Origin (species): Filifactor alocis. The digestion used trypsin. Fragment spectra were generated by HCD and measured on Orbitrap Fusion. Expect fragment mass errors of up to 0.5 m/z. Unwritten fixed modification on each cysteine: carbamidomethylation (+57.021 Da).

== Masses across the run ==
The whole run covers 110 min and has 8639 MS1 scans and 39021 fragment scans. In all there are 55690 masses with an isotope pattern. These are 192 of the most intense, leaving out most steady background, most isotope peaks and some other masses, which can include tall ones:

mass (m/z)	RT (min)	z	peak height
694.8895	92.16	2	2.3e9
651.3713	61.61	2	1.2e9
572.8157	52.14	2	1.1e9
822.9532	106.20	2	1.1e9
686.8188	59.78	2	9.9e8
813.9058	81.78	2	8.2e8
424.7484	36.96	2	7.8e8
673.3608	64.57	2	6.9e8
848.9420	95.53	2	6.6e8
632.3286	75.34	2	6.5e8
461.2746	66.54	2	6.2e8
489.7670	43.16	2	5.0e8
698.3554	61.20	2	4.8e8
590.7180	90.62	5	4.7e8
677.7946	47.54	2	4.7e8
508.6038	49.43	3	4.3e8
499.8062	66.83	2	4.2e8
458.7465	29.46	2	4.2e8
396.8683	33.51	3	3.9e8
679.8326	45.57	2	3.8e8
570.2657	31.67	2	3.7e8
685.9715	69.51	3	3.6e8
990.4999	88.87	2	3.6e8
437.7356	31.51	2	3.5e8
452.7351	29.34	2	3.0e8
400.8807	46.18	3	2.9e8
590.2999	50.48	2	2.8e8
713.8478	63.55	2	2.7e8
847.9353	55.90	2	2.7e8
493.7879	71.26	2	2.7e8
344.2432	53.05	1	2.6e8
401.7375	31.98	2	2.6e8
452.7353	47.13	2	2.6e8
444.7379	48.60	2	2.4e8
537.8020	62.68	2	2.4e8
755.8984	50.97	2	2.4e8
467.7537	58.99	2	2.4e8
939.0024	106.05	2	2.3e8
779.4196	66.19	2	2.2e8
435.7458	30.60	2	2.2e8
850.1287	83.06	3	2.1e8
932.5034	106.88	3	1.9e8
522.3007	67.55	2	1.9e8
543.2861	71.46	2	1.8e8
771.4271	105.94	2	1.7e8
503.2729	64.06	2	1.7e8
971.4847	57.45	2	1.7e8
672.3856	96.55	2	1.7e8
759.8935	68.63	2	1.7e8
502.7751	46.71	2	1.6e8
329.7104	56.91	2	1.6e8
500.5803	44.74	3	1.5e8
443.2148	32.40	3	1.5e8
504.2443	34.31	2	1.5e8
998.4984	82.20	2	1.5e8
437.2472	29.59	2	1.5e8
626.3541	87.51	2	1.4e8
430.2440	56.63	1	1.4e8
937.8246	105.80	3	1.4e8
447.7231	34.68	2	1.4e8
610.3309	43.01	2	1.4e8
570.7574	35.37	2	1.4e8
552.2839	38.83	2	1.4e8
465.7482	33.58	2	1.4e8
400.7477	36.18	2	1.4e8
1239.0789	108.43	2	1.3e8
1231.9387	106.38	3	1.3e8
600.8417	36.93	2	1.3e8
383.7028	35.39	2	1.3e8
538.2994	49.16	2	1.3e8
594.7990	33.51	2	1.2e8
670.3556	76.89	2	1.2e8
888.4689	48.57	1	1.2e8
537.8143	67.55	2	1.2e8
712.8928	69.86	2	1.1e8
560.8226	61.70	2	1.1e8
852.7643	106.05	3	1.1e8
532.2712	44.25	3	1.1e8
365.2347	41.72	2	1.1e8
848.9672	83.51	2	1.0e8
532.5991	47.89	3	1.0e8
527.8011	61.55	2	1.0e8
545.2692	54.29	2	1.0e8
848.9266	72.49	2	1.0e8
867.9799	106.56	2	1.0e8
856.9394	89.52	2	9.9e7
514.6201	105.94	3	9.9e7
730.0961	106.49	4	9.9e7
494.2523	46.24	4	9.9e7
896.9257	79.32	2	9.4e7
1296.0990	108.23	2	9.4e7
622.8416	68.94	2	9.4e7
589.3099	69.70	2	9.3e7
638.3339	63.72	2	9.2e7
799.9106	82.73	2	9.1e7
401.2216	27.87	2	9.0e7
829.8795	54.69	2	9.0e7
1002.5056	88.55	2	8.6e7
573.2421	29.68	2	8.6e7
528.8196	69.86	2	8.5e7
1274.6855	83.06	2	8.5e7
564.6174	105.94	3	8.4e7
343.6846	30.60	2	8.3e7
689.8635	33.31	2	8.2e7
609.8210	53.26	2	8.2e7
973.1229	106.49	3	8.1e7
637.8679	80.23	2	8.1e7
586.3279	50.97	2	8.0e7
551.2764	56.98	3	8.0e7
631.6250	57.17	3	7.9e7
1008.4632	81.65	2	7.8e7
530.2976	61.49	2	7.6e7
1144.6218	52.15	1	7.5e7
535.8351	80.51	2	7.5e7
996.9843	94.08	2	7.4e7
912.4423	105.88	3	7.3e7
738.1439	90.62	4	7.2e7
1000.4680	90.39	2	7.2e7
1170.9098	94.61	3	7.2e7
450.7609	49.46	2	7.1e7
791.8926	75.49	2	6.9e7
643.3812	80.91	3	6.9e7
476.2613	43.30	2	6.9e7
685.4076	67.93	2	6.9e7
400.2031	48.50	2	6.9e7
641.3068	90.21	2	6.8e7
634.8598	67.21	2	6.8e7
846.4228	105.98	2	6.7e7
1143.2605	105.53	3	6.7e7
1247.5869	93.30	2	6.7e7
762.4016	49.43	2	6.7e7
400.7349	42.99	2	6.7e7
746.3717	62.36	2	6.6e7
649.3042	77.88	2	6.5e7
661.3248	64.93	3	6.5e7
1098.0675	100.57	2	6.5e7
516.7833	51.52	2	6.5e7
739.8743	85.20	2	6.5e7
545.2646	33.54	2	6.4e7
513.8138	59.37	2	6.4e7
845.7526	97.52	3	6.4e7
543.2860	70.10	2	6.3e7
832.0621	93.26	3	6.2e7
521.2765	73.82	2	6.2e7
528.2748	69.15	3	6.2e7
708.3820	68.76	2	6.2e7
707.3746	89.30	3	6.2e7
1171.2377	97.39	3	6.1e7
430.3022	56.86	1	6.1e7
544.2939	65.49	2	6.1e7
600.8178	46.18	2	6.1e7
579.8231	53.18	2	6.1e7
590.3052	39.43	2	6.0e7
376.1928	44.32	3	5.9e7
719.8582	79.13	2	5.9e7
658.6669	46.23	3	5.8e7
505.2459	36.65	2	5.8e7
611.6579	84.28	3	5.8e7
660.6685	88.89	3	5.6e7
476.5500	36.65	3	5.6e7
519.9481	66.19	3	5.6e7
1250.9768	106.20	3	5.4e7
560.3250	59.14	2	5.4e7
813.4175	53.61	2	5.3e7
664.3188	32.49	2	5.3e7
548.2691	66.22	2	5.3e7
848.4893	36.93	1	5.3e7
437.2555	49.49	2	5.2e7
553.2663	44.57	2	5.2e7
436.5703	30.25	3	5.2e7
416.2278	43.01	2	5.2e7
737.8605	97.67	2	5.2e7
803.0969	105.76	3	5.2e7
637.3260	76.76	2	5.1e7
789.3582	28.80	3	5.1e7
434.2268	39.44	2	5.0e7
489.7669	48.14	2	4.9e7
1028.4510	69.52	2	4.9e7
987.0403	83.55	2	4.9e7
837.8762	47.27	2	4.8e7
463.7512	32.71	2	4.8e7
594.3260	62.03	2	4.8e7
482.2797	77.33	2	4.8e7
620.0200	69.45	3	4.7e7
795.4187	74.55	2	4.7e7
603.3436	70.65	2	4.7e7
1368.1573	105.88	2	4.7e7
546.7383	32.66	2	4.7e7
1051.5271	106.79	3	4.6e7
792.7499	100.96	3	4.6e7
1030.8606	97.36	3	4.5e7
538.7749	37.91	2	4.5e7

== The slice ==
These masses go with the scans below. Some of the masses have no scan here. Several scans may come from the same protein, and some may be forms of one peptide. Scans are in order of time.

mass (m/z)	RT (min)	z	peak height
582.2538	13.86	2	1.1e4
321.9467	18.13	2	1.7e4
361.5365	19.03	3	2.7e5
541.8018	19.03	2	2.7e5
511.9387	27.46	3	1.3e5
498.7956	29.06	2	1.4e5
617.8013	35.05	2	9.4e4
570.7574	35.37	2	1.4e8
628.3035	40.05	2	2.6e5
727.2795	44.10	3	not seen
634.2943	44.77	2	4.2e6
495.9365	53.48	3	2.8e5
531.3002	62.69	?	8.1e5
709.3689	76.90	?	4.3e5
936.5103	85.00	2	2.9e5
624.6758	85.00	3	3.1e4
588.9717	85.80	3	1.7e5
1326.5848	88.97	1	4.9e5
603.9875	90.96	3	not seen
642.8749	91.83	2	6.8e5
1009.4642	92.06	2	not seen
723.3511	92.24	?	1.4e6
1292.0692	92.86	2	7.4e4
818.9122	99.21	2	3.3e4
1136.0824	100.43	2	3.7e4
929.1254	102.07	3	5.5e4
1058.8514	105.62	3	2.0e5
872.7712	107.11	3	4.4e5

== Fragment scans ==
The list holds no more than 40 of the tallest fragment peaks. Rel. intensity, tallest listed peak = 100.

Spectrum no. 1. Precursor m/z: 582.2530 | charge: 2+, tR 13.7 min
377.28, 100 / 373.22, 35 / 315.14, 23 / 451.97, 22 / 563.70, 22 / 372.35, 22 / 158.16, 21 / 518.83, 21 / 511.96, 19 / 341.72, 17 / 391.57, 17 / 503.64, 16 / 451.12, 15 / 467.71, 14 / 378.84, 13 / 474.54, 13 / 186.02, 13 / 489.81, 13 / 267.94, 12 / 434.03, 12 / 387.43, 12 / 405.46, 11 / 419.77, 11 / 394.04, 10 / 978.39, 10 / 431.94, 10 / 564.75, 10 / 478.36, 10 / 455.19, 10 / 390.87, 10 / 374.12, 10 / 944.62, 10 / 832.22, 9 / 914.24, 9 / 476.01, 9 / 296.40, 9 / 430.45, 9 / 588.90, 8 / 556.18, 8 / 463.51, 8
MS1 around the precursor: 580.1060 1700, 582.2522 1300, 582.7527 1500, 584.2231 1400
Best hit: NAEQSDM(ox)PQK 0.90
Source protein: Ser/Thr phosphatase family protein (HMPREF0389_01000, D6GQM5)
Peak identities:
158.16	a2
186.02	b2
315.14	b3
372.35	y3
489.81	y8++
978.39	y8

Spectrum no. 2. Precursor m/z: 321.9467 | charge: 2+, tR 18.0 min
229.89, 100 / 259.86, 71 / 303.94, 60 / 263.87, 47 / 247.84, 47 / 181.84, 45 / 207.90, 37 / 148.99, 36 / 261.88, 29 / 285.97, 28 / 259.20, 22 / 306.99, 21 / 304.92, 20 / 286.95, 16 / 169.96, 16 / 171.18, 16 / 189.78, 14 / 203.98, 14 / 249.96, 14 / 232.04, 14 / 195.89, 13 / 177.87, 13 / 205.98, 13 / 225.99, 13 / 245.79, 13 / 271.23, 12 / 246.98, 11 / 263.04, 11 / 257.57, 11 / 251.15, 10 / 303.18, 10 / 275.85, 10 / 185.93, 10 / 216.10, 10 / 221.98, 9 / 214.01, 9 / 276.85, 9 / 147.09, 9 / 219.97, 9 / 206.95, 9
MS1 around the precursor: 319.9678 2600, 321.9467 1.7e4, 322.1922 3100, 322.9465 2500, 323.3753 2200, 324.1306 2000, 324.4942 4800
Best hit: no confident match

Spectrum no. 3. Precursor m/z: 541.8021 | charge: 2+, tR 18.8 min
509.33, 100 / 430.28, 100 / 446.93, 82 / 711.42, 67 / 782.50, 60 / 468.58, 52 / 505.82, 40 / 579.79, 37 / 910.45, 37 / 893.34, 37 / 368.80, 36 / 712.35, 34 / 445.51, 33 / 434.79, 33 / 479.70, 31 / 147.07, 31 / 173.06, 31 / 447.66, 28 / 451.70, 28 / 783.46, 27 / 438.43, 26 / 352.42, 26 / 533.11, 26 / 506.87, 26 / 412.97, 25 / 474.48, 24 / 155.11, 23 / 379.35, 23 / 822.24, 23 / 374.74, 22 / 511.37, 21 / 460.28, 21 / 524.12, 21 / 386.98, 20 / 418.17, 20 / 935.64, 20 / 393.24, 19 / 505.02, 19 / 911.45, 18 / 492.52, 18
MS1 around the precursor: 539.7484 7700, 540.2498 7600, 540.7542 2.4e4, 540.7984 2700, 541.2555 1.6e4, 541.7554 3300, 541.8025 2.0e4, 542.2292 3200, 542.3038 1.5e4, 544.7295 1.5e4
Best hit: ATQASLNHIK 0.99
Source protein: Endoribonuclease L-PSP (HMPREF0389_00588, D6GSN0)
Peak identities:
147.07	y1
155.11	b2-H2O
173.06	b2
511.37	y4
711.42	y6
712.35	y6 isotope
782.50	y7
783.46	y7 isotope
910.45	y8
911.45	y8 isotope

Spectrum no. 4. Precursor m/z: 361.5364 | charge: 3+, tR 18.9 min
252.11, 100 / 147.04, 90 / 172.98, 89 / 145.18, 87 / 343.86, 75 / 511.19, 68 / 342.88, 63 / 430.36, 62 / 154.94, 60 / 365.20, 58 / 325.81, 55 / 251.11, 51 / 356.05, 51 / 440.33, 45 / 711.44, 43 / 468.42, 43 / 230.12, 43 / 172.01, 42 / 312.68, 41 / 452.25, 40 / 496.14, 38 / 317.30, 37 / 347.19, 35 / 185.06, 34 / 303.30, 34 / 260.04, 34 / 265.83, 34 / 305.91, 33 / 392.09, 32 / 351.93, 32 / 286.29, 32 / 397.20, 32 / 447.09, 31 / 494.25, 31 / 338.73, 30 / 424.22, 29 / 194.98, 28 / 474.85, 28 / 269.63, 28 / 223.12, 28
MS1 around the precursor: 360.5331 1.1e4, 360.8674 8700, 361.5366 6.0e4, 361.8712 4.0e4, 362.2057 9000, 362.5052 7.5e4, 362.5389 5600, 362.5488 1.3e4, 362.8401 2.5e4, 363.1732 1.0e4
Same neutral mass as scan 3, at another charge and at about the same time. The peaks in common include scan 3's b2, y1, y4 and y6.
Best hit: ATQASLNHIK 0.99
Source protein: Endoribonuclease L-PSP (HMPREF0389_00588, D6GSN0)
Peak identities:
147.04	y1
172.98	b2
230.12	b5++
260.04	y2
312.68	y5++
343.86	b7++
392.09	y7++
397.20	y3
511.19	y4
711.44	y6

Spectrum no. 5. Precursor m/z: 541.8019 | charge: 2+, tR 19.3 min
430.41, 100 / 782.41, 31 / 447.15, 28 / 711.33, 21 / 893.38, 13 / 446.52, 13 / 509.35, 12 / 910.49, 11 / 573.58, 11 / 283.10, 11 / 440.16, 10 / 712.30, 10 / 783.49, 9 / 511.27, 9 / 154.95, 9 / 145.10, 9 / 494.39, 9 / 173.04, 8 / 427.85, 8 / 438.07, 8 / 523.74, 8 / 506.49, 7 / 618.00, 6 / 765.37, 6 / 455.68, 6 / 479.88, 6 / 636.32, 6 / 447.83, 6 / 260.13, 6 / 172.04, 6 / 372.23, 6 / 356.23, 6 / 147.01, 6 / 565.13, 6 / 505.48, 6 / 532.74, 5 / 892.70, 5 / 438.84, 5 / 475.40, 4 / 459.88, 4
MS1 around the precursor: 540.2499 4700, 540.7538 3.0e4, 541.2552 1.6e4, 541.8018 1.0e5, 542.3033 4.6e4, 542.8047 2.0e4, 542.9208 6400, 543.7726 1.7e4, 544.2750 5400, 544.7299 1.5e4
The same precursor as scan 3 and at about the same time. Recurring here: scan 3's b2, y1, y4, y6, y7 and y8.
Best hit: ATQASLNHIK 0.99
Source protein: Endoribonuclease L-PSP (HMPREF0389_00588, D6GSN0)
Peak identities:
145.10	a2
147.01	y1
154.95	b2-H2O
173.04	b2
260.13	y2
283.10	b3-H2O
356.23	y6++
372.23	b4
455.68	y8++
506.49	y9++
511.27	y4
532.74	parent-H2O++
711.33	y6
712.30	y6 isotope
765.37	y7-NH3
782.41	y7
783.49	y7 isotope
893.38	y8-NH3
910.49	y8

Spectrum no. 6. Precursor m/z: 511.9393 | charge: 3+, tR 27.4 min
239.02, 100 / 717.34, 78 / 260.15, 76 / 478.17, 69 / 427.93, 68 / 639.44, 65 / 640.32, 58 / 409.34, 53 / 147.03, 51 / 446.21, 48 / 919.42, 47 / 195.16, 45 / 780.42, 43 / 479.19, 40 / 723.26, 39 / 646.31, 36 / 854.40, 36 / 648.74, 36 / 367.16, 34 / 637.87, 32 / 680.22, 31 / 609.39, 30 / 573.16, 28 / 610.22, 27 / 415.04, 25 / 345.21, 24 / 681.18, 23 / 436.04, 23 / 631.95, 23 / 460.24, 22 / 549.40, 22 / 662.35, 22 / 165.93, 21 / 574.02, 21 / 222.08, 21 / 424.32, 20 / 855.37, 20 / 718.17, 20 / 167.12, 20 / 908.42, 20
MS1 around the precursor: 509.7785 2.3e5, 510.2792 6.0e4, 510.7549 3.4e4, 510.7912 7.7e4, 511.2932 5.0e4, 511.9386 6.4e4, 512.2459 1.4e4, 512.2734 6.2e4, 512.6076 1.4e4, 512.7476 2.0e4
Best hit: THQTVIHAEAGEIK 0.99
Source protein: SufB/sufD domain protein (HMPREF0389_01107, D6GQY0)
Peak identities:
147.03	y1
195.16	y3++
239.02	b2
260.15	y2
367.16	b3
409.34	b7++
427.93	y8++
446.21	y4
478.17	y13+++
573.16	b11++
637.87	b12++
646.31	y6
648.74	y12++
662.35	b6-H2O
680.22	b6
717.34	y7
718.17	y7 isotope
854.40	y8
855.37	y8 isotope

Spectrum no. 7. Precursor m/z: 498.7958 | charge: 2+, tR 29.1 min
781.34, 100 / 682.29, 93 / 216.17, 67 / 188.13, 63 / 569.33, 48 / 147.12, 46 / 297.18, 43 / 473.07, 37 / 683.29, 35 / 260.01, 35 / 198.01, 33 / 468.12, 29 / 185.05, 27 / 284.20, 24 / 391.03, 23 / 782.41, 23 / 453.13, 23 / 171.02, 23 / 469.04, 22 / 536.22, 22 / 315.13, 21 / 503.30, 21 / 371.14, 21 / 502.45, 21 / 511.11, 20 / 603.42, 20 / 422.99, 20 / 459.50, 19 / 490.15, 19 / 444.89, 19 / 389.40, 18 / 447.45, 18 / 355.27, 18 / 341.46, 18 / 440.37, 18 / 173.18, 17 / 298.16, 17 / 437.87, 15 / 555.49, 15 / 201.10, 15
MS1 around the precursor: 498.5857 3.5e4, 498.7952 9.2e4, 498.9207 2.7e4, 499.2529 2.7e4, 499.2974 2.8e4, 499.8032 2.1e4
Best hit: NTVITIAHK 0.99
Source protein: DUF1836 domain-containing protein (HMPREF0389_01476, D6GTN8)
Peak identities:
147.12	y1
188.13	a2
198.01	b2-H2O
216.17	b2
284.20	y2
297.18	b3-H2O
315.13	b3
355.27	y3
468.12	y4
569.33	y5
682.29	y6
683.29	y6 isotope
781.34	y7
782.41	y7 isotope

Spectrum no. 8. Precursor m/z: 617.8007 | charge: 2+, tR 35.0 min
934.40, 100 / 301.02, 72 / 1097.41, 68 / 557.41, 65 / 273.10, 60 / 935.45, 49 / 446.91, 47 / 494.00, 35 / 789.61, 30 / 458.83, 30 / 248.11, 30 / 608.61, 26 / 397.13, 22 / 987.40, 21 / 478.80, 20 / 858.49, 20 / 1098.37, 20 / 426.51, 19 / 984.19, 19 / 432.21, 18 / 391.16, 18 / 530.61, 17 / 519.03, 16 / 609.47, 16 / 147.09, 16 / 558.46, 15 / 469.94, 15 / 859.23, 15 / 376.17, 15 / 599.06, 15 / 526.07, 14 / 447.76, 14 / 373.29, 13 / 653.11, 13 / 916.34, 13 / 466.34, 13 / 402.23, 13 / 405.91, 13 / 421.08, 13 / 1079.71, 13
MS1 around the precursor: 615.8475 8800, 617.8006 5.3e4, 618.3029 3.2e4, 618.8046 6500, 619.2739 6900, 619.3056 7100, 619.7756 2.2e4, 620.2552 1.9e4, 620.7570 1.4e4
Best hit: HYSVELEETK 0.98
Source protein: Uncharacterized protein (HMPREF0389_00886, D6GQB1)
Peak identities:
147.09	y1
248.11	y2
273.10	a2
301.02	b2
458.83	y8-H2O++
608.61	parent-H2O++
858.49	b7
934.40	y8
935.45	y8 isotope
987.40	b8
1097.41	y9
1098.37	y9 isotope

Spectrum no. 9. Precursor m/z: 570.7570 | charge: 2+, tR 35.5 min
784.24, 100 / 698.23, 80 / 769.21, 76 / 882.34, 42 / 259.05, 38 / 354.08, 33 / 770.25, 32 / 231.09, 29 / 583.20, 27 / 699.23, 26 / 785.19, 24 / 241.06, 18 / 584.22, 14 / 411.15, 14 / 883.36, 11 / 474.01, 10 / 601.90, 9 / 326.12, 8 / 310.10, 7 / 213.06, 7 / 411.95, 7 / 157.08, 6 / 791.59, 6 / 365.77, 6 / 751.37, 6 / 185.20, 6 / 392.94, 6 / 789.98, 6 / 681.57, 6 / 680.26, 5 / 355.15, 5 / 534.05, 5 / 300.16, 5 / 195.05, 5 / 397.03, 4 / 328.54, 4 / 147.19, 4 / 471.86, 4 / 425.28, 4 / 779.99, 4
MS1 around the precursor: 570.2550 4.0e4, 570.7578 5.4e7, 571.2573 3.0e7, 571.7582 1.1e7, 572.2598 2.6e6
Best hit: no peptide assigned

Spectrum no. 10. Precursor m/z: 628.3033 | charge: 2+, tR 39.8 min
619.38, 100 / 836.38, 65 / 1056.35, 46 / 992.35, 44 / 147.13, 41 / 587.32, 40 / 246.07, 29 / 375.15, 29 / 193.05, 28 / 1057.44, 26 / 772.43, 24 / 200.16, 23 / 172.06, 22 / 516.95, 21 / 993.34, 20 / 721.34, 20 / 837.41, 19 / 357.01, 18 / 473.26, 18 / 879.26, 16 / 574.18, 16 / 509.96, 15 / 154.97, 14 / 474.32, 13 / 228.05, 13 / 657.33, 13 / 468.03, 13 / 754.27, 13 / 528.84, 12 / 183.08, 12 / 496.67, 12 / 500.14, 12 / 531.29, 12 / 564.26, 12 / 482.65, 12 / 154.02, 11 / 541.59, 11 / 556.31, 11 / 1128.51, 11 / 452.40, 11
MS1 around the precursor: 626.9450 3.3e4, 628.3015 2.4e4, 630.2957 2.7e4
Best hit: QAGYDM(ox)TNIVK 0.99
Source protein: Endoribonuclease L-PSP (HMPREF0389_00588, D6GSN0)
Peak identities:
147.13	y1
172.06	a2
183.08	b2-NH3
200.16	b2
228.05	y2-H2O
246.07	y2
473.26	y4
500.14	y8++
528.84	y9++
556.31	y5-H2O
564.26	y10++
574.18	y5
619.38	parent-H2O++
721.34	y6
836.38	y7
837.41	y7 isotope
879.26	b8-H2O
992.35	b9-H2O
1056.35	y9
1057.44	y9 isotope

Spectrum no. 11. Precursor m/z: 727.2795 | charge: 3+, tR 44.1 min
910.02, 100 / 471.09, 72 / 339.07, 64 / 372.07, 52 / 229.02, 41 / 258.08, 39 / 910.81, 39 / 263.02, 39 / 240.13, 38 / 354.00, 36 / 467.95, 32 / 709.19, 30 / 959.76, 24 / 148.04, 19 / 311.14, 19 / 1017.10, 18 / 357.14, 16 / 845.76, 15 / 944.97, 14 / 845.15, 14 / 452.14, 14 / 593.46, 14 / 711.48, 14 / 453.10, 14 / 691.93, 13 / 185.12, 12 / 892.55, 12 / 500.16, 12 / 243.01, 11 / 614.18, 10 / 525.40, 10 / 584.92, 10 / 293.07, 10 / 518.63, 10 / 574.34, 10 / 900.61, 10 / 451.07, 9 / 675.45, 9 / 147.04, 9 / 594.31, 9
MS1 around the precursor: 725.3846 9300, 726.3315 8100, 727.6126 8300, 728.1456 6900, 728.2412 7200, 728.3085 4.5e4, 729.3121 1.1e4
Best hit: none found

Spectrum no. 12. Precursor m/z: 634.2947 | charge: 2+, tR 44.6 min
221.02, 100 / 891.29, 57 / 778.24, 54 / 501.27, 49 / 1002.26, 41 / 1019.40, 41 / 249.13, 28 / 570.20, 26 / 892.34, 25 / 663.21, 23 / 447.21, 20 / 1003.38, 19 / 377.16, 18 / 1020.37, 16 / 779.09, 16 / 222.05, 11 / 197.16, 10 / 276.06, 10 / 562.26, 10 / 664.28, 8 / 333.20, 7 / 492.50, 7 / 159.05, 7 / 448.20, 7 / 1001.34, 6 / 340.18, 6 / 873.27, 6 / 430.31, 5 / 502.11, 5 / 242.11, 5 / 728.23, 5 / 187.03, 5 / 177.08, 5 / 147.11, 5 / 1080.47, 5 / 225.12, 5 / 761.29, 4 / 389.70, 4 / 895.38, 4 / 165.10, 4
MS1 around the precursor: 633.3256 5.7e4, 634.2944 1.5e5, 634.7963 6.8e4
Best hit: unknown

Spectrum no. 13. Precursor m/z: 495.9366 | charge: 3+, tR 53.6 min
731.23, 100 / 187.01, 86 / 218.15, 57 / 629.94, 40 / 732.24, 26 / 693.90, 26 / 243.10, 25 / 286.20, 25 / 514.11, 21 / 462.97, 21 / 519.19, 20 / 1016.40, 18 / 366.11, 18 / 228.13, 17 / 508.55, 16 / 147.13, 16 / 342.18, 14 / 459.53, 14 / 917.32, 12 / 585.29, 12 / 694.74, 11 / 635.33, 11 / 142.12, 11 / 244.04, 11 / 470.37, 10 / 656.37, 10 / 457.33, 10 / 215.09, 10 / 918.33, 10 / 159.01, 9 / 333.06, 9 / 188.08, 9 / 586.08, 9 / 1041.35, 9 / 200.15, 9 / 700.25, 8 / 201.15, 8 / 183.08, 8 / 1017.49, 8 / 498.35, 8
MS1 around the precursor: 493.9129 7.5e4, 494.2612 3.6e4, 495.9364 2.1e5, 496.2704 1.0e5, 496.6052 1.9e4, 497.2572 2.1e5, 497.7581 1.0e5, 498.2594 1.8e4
Best hit: not identified

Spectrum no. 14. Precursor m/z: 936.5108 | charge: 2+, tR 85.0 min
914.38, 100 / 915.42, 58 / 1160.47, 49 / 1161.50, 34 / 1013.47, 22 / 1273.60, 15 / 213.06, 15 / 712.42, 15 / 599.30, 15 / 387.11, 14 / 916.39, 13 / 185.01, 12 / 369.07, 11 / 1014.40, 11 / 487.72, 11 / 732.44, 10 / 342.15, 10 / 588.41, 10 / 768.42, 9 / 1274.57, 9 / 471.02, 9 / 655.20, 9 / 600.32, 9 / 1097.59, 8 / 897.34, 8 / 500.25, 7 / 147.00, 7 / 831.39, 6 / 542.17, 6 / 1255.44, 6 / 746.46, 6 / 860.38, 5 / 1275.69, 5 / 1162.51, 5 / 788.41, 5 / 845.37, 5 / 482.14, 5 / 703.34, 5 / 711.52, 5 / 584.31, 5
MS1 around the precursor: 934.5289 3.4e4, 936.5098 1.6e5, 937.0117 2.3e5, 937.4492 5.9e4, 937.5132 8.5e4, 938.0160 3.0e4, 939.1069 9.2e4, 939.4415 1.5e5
Best hit: LVEEQIFVPNDTNLLK 0.99
Source protein: DNA mismatch repair protein MutS (mutS, D6GSL3)
Peak identities:
147.00	y1
185.01	a2
213.06	b2
342.15	b3
471.02	b4
588.41	y5
599.30	b5
703.34	y6
712.42	b6
831.39	a7
897.34	y8-NH3
914.38	y8
915.42	y8 isotope
1013.47	y9
1014.40	y9 isotope
1160.47	y10
1161.50	y10 isotope
1255.44	y11-H2O
1273.60	y11
1274.57	y11 isotope

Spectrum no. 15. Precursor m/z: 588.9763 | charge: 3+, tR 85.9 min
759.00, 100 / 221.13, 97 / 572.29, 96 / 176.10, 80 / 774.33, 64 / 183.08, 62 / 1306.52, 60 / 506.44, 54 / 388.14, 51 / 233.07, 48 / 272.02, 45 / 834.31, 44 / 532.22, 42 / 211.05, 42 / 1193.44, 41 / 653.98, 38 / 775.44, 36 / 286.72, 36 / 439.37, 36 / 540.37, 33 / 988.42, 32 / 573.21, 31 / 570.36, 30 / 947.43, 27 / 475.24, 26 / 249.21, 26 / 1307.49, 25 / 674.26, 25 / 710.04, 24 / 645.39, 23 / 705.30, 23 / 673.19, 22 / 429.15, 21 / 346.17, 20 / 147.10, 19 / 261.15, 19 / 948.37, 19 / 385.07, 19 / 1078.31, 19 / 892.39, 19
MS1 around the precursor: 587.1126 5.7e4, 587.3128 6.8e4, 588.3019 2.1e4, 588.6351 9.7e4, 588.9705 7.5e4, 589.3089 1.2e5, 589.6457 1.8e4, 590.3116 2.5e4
Best hit: FTPILDMIEDDSLKK 0.99
Source protein: SufB/sufD domain protein (HMPREF0389_01107, D6GQY0)
Peak identities:
147.10	y1
221.13	a2
249.21	b2
346.17	b3
388.14	y3
475.24	y4
506.44	y13+++
572.29	b5
573.21	b5 isotope
653.98	y11++
705.30	y6
710.04	y12++
759.00	y13++
834.31	y7
947.43	y8
948.37	y8 isotope
1078.31	y9
1193.44	y10
1306.52	y11
1307.49	y11 isotope

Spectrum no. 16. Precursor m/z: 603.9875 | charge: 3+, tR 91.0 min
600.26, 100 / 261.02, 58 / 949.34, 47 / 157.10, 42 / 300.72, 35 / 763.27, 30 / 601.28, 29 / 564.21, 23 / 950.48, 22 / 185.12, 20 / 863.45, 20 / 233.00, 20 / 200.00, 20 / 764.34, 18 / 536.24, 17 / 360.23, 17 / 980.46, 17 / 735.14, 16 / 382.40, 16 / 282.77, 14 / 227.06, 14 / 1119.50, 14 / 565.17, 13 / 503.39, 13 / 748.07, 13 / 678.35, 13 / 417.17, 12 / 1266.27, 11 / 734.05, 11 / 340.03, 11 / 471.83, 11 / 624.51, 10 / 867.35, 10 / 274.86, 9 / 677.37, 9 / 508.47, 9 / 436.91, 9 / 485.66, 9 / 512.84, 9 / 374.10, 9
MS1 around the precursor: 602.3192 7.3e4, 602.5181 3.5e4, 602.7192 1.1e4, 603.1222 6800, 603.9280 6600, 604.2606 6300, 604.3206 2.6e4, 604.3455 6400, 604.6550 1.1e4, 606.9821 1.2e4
Best hit: AIPYVFGIGEYPEINK 0.99
Source protein: DUF1836 domain-containing protein (HMPREF0389_01476, D6GTN8)
Peak identities:
157.10	a2
185.12	b2
261.02	y2
300.72	y5++
374.10	y3
382.40	y6++
417.17	a4
503.39	y4
600.26	y5
601.28	y5 isotope
763.27	y6
764.34	y6 isotope
949.34	y8
950.48	y8 isotope
1119.50	y10

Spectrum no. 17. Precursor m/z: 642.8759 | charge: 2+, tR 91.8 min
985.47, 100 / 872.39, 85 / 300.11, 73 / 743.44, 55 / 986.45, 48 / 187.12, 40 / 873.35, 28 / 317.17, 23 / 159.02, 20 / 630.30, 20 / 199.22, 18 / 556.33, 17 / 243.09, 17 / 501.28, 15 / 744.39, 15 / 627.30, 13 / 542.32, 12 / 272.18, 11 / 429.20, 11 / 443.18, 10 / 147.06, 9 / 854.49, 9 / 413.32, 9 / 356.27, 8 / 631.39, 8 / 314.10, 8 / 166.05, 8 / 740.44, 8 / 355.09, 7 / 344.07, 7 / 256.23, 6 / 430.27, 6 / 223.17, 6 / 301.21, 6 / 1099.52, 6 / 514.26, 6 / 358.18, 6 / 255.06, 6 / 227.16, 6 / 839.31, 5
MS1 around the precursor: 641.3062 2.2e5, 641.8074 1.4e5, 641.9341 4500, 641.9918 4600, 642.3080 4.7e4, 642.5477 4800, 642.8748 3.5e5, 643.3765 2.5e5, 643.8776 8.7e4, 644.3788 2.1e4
Best hit: DAILEIEAIAVK 0.99
Source protein: Endoribonuclease L-PSP (HMPREF0389_00588, D6GSN0)
Peak identities:
147.06	y1
159.02	a2
187.12	b2
272.18	a3
300.11	b3
317.17	y3
413.32	b4 or y4-NH3
430.27	y4
501.28	y5
514.26	a5
542.32	b5
627.30	a6
630.30	y6
631.39	y6 isotope
743.44	y7
744.39	y7 isotope
854.49	y8-H2O
872.39	y8
873.35	y8 isotope
985.47	y9
986.45	y9 isotope

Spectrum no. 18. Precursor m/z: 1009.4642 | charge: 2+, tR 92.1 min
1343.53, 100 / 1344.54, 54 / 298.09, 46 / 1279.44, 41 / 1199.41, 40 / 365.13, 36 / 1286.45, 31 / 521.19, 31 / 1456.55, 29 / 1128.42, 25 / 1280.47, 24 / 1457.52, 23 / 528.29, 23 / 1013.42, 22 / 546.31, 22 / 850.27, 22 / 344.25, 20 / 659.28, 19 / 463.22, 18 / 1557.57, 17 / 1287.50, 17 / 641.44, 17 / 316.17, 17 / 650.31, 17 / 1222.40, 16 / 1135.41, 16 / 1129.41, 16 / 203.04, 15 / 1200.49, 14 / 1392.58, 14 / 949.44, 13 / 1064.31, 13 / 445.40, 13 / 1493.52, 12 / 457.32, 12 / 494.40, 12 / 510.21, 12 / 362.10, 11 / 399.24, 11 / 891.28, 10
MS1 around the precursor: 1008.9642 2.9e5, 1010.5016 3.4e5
Best hit: no reliable match

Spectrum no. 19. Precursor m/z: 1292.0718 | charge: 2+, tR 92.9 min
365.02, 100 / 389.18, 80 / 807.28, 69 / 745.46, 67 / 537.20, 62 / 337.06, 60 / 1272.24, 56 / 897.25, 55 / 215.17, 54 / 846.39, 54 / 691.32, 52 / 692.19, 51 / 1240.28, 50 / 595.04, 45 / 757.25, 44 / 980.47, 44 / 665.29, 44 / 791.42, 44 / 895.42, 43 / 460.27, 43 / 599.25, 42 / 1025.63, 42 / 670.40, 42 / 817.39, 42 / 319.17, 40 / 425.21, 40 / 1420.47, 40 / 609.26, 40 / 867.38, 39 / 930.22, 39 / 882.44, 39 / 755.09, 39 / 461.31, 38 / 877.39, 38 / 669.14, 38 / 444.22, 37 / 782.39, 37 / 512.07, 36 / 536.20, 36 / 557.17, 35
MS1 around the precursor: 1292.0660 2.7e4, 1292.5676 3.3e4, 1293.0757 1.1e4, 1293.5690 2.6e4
Best hit: unknown

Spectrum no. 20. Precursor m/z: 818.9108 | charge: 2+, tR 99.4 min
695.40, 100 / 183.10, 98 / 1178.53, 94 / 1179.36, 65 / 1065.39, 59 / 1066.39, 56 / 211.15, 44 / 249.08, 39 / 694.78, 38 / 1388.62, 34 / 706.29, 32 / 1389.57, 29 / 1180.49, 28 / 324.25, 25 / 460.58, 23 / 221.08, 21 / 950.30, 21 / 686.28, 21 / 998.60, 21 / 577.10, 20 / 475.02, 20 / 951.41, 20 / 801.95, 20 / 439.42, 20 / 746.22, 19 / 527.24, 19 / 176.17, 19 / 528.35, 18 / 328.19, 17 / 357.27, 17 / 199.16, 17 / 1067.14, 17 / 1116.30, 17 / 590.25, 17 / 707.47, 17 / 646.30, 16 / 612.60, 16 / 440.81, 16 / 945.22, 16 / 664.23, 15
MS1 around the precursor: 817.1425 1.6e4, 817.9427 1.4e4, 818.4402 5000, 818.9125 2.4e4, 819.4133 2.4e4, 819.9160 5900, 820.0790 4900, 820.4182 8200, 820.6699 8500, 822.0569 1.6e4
Compared with scan 15, the neutral mass is about 128.10 Da lighter. Recurring here: that scan's b2. Moved by the same mass: that scan's y6 to 577.10 (y5 here), y7 to 706.29 (y6 here), y9 to 950.30 (y8 here), y10 to 1065.39 (y9 here), y11 to 1178.53 (y10 here).
Best hit: FTPILDMIEDDSLK 0.95
Source protein: SufB/sufD domain protein (HMPREF0389_01107, D6GQY0)
Peak identities:
221.08	a2
249.08	b2
328.19	b3-H2O
577.10	y5
590.25	y10++
646.30	y11++
694.78	y12++
706.29	y6
707.47	y6 isotope
950.30	y8
1065.39	y9
1178.53	y10
1179.36	y10 isotope
1388.62	y12
1389.57	y12 isotope

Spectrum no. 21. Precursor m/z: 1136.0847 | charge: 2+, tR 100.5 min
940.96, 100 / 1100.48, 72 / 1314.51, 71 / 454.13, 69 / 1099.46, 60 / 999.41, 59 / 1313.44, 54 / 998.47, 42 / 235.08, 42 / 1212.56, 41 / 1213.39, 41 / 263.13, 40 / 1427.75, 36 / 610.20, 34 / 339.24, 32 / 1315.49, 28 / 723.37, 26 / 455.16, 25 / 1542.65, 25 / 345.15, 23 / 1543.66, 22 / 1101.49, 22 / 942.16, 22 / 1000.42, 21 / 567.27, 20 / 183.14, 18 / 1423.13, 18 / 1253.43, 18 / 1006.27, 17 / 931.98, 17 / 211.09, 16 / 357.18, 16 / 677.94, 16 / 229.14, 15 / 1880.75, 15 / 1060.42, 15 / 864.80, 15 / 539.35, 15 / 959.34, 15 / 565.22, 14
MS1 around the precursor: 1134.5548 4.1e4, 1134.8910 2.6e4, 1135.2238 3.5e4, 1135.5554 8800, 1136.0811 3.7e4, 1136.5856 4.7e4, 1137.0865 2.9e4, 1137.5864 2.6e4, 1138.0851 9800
Best hit: YVEPLQDITLTGSMISNYVK 0.90
Source protein: DUF1836 domain-containing protein (HMPREF0389_01476, D6GTN8)
Peak identities:
229.14	y2-NH3
235.08	a2
263.13	b2
610.20	y5
723.37	y6
940.96	y17++
998.47	y9
1099.46	y10
1212.56	y11
1313.44	y12

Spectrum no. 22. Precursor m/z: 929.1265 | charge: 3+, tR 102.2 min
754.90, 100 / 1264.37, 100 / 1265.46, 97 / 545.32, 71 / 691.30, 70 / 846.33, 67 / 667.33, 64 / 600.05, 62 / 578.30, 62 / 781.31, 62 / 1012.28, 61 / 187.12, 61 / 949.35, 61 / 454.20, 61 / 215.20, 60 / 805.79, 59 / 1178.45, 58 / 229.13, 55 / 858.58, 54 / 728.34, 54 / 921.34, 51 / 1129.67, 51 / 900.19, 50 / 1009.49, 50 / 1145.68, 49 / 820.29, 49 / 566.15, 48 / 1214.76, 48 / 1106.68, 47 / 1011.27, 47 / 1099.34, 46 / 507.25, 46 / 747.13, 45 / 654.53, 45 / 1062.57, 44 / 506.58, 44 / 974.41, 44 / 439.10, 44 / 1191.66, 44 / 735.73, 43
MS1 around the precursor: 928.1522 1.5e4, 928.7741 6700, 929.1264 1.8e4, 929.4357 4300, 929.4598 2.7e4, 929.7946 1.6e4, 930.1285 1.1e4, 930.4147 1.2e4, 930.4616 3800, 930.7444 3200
Best hit: TIQGSTSGNLFGTGSLSDIEELASLCK 0.90
Source protein: Uncharacterized protein (HMPREF0389_00886, D6GQB1)
Peak identities:
187.12	a2
215.20	b2
507.25	y4
578.30	y5
691.30	y6
820.29	y7
846.33	b9
949.35	y8
1062.57	y9
1099.34	y21++
1264.37	y11 or b13

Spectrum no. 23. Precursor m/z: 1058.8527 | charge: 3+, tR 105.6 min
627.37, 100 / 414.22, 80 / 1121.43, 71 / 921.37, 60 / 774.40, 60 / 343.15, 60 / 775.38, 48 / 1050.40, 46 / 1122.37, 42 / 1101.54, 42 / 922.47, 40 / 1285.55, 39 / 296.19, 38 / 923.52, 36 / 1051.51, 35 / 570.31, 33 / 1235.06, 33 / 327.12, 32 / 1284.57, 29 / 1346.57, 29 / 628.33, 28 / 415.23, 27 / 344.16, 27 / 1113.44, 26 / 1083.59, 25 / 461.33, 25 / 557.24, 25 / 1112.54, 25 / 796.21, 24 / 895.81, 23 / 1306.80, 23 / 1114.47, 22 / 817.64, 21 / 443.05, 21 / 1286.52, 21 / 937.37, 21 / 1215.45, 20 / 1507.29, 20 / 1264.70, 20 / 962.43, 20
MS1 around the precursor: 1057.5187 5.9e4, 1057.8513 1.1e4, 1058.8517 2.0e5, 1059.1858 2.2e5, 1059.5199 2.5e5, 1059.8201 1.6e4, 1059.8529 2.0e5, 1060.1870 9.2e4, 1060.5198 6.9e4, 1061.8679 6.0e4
Best hit: VTIFVADMNHFASINETYAEFFGGVAPAR 0.90
Source protein: Endoribonuclease L-PSP (HMPREF0389_00588, D6GSN0)
Peak identities:
296.19	b3-H2O
343.15	y3
414.22	y4
415.23	y4 isotope
461.33	y9++ or b4
570.31	y6
627.37	y7
628.33	y7 isotope
774.40	y8
895.81	b16++
921.37	y9
922.47	y9 isotope
937.37	b17-NH3++ or b17-H2O++
1050.40	y10
1051.51	y10 isotope
1083.59	y20-H2O++
1121.43	y11
1122.37	y11 isotope
1215.45	y22++
1284.57	y12
1346.57	b12

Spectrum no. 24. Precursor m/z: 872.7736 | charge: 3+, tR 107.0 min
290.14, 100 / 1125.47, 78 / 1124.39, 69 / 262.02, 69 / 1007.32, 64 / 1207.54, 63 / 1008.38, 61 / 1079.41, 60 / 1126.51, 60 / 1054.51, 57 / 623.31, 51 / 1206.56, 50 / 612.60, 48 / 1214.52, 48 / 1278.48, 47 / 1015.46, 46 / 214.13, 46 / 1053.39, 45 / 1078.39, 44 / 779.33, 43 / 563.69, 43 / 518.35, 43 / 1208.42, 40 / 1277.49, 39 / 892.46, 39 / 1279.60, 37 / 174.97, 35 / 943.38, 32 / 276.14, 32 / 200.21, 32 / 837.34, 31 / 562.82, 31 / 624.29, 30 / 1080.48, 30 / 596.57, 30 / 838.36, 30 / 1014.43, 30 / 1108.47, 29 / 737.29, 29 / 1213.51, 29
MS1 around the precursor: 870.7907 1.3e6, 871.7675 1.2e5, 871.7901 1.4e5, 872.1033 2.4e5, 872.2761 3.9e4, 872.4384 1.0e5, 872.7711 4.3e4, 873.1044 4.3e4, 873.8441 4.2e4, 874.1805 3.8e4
Best hit: unknown

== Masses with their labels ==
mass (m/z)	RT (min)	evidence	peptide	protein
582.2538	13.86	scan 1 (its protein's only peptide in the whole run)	NAEQSDM(ox)PQK	Ser/Thr phosphatase family protein (D6GQM5) (rests on one peptide)
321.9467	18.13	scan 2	no label	-
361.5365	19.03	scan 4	ATQASLNHIK	Endoribonuclease L-PSP (D6GSN0)
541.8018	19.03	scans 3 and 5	ATQASLNHIK	Endoribonuclease L-PSP (D6GSN0)
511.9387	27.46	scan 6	THQTVIHAEAGEIK	SufB/sufD domain protein (D6GQY0)
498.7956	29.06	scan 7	NTVITIAHK	DUF1836 domain-containing protein (D6GTN8)
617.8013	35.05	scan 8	HYSVELEETK	Uncharacterized protein (D6GQB1)
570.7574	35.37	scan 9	no label	-
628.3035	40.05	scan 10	QAGYDM(ox)TNIVK	Endoribonuclease L-PSP (D6GSN0)
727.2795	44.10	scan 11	no label	-
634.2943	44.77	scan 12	no label	-
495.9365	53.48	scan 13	no label	-
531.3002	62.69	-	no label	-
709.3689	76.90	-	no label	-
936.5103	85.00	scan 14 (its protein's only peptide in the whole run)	LVEEQIFVPNDTNLLK	mutS (rests on one peptide)
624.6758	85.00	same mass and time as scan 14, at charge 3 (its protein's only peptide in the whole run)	LVEEQIFVPNDTNLLK	mutS (rests on one peptide)
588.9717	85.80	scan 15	FTPILDMIEDDSLKK	SufB/sufD domain protein (D6GQY0)
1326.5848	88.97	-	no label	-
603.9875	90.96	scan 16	AIPYVFGIGEYPEINK	DUF1836 domain-containing protein (D6GTN8)
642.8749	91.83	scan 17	DAILEIEAIAVK	Endoribonuclease L-PSP (D6GSN0)
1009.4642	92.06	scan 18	no label	-
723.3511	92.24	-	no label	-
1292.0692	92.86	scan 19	no label	-
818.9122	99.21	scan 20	FTPILDMIEDDSLK	SufB/sufD domain protein (D6GQY0)
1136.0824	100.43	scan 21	YVEPLQDITLTGSMISNYVK	DUF1836 domain-containing protein (D6GTN8)
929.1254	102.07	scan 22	TIQGSTSGNLFGTGSLSDIEELASLCK	Uncharacterized protein (D6GQB1)
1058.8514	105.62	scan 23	VTIFVADMNHFASINETYAEFFGGVAPAR	Endoribonuclease L-PSP (D6GSN0)
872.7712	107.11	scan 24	no label	-

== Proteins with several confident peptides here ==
- Scans 3, 4, 5, 10, 17 and 23: 4 peptides of Endoribonuclease L-PSP (HMPREF0389_00588, D6GSN0). These scans cover residues 49-58, 63-102 and 113-124 of its 126 residues.
- Scans 6, 15 and 20: 3 peptides of SufB/sufD domain protein (HMPREF0389_01107, D6GQY0). These scans cover residues 70-83 and 327-341 of its 351 residues.
- Scans 7, 16 and 21: 3 peptides of DUF1836 domain-containing protein (HMPREF0389_01476, D6GTN8). These scans cover residues 41-60, 122-137 and 149-157 of its 177 residues.
- Scans 8 and 22: 2 peptides of Uncharacterized protein (HMPREF0389_00886, D6GQB1). These scans cover residues 77-86 and 139-165 of its 177 residues.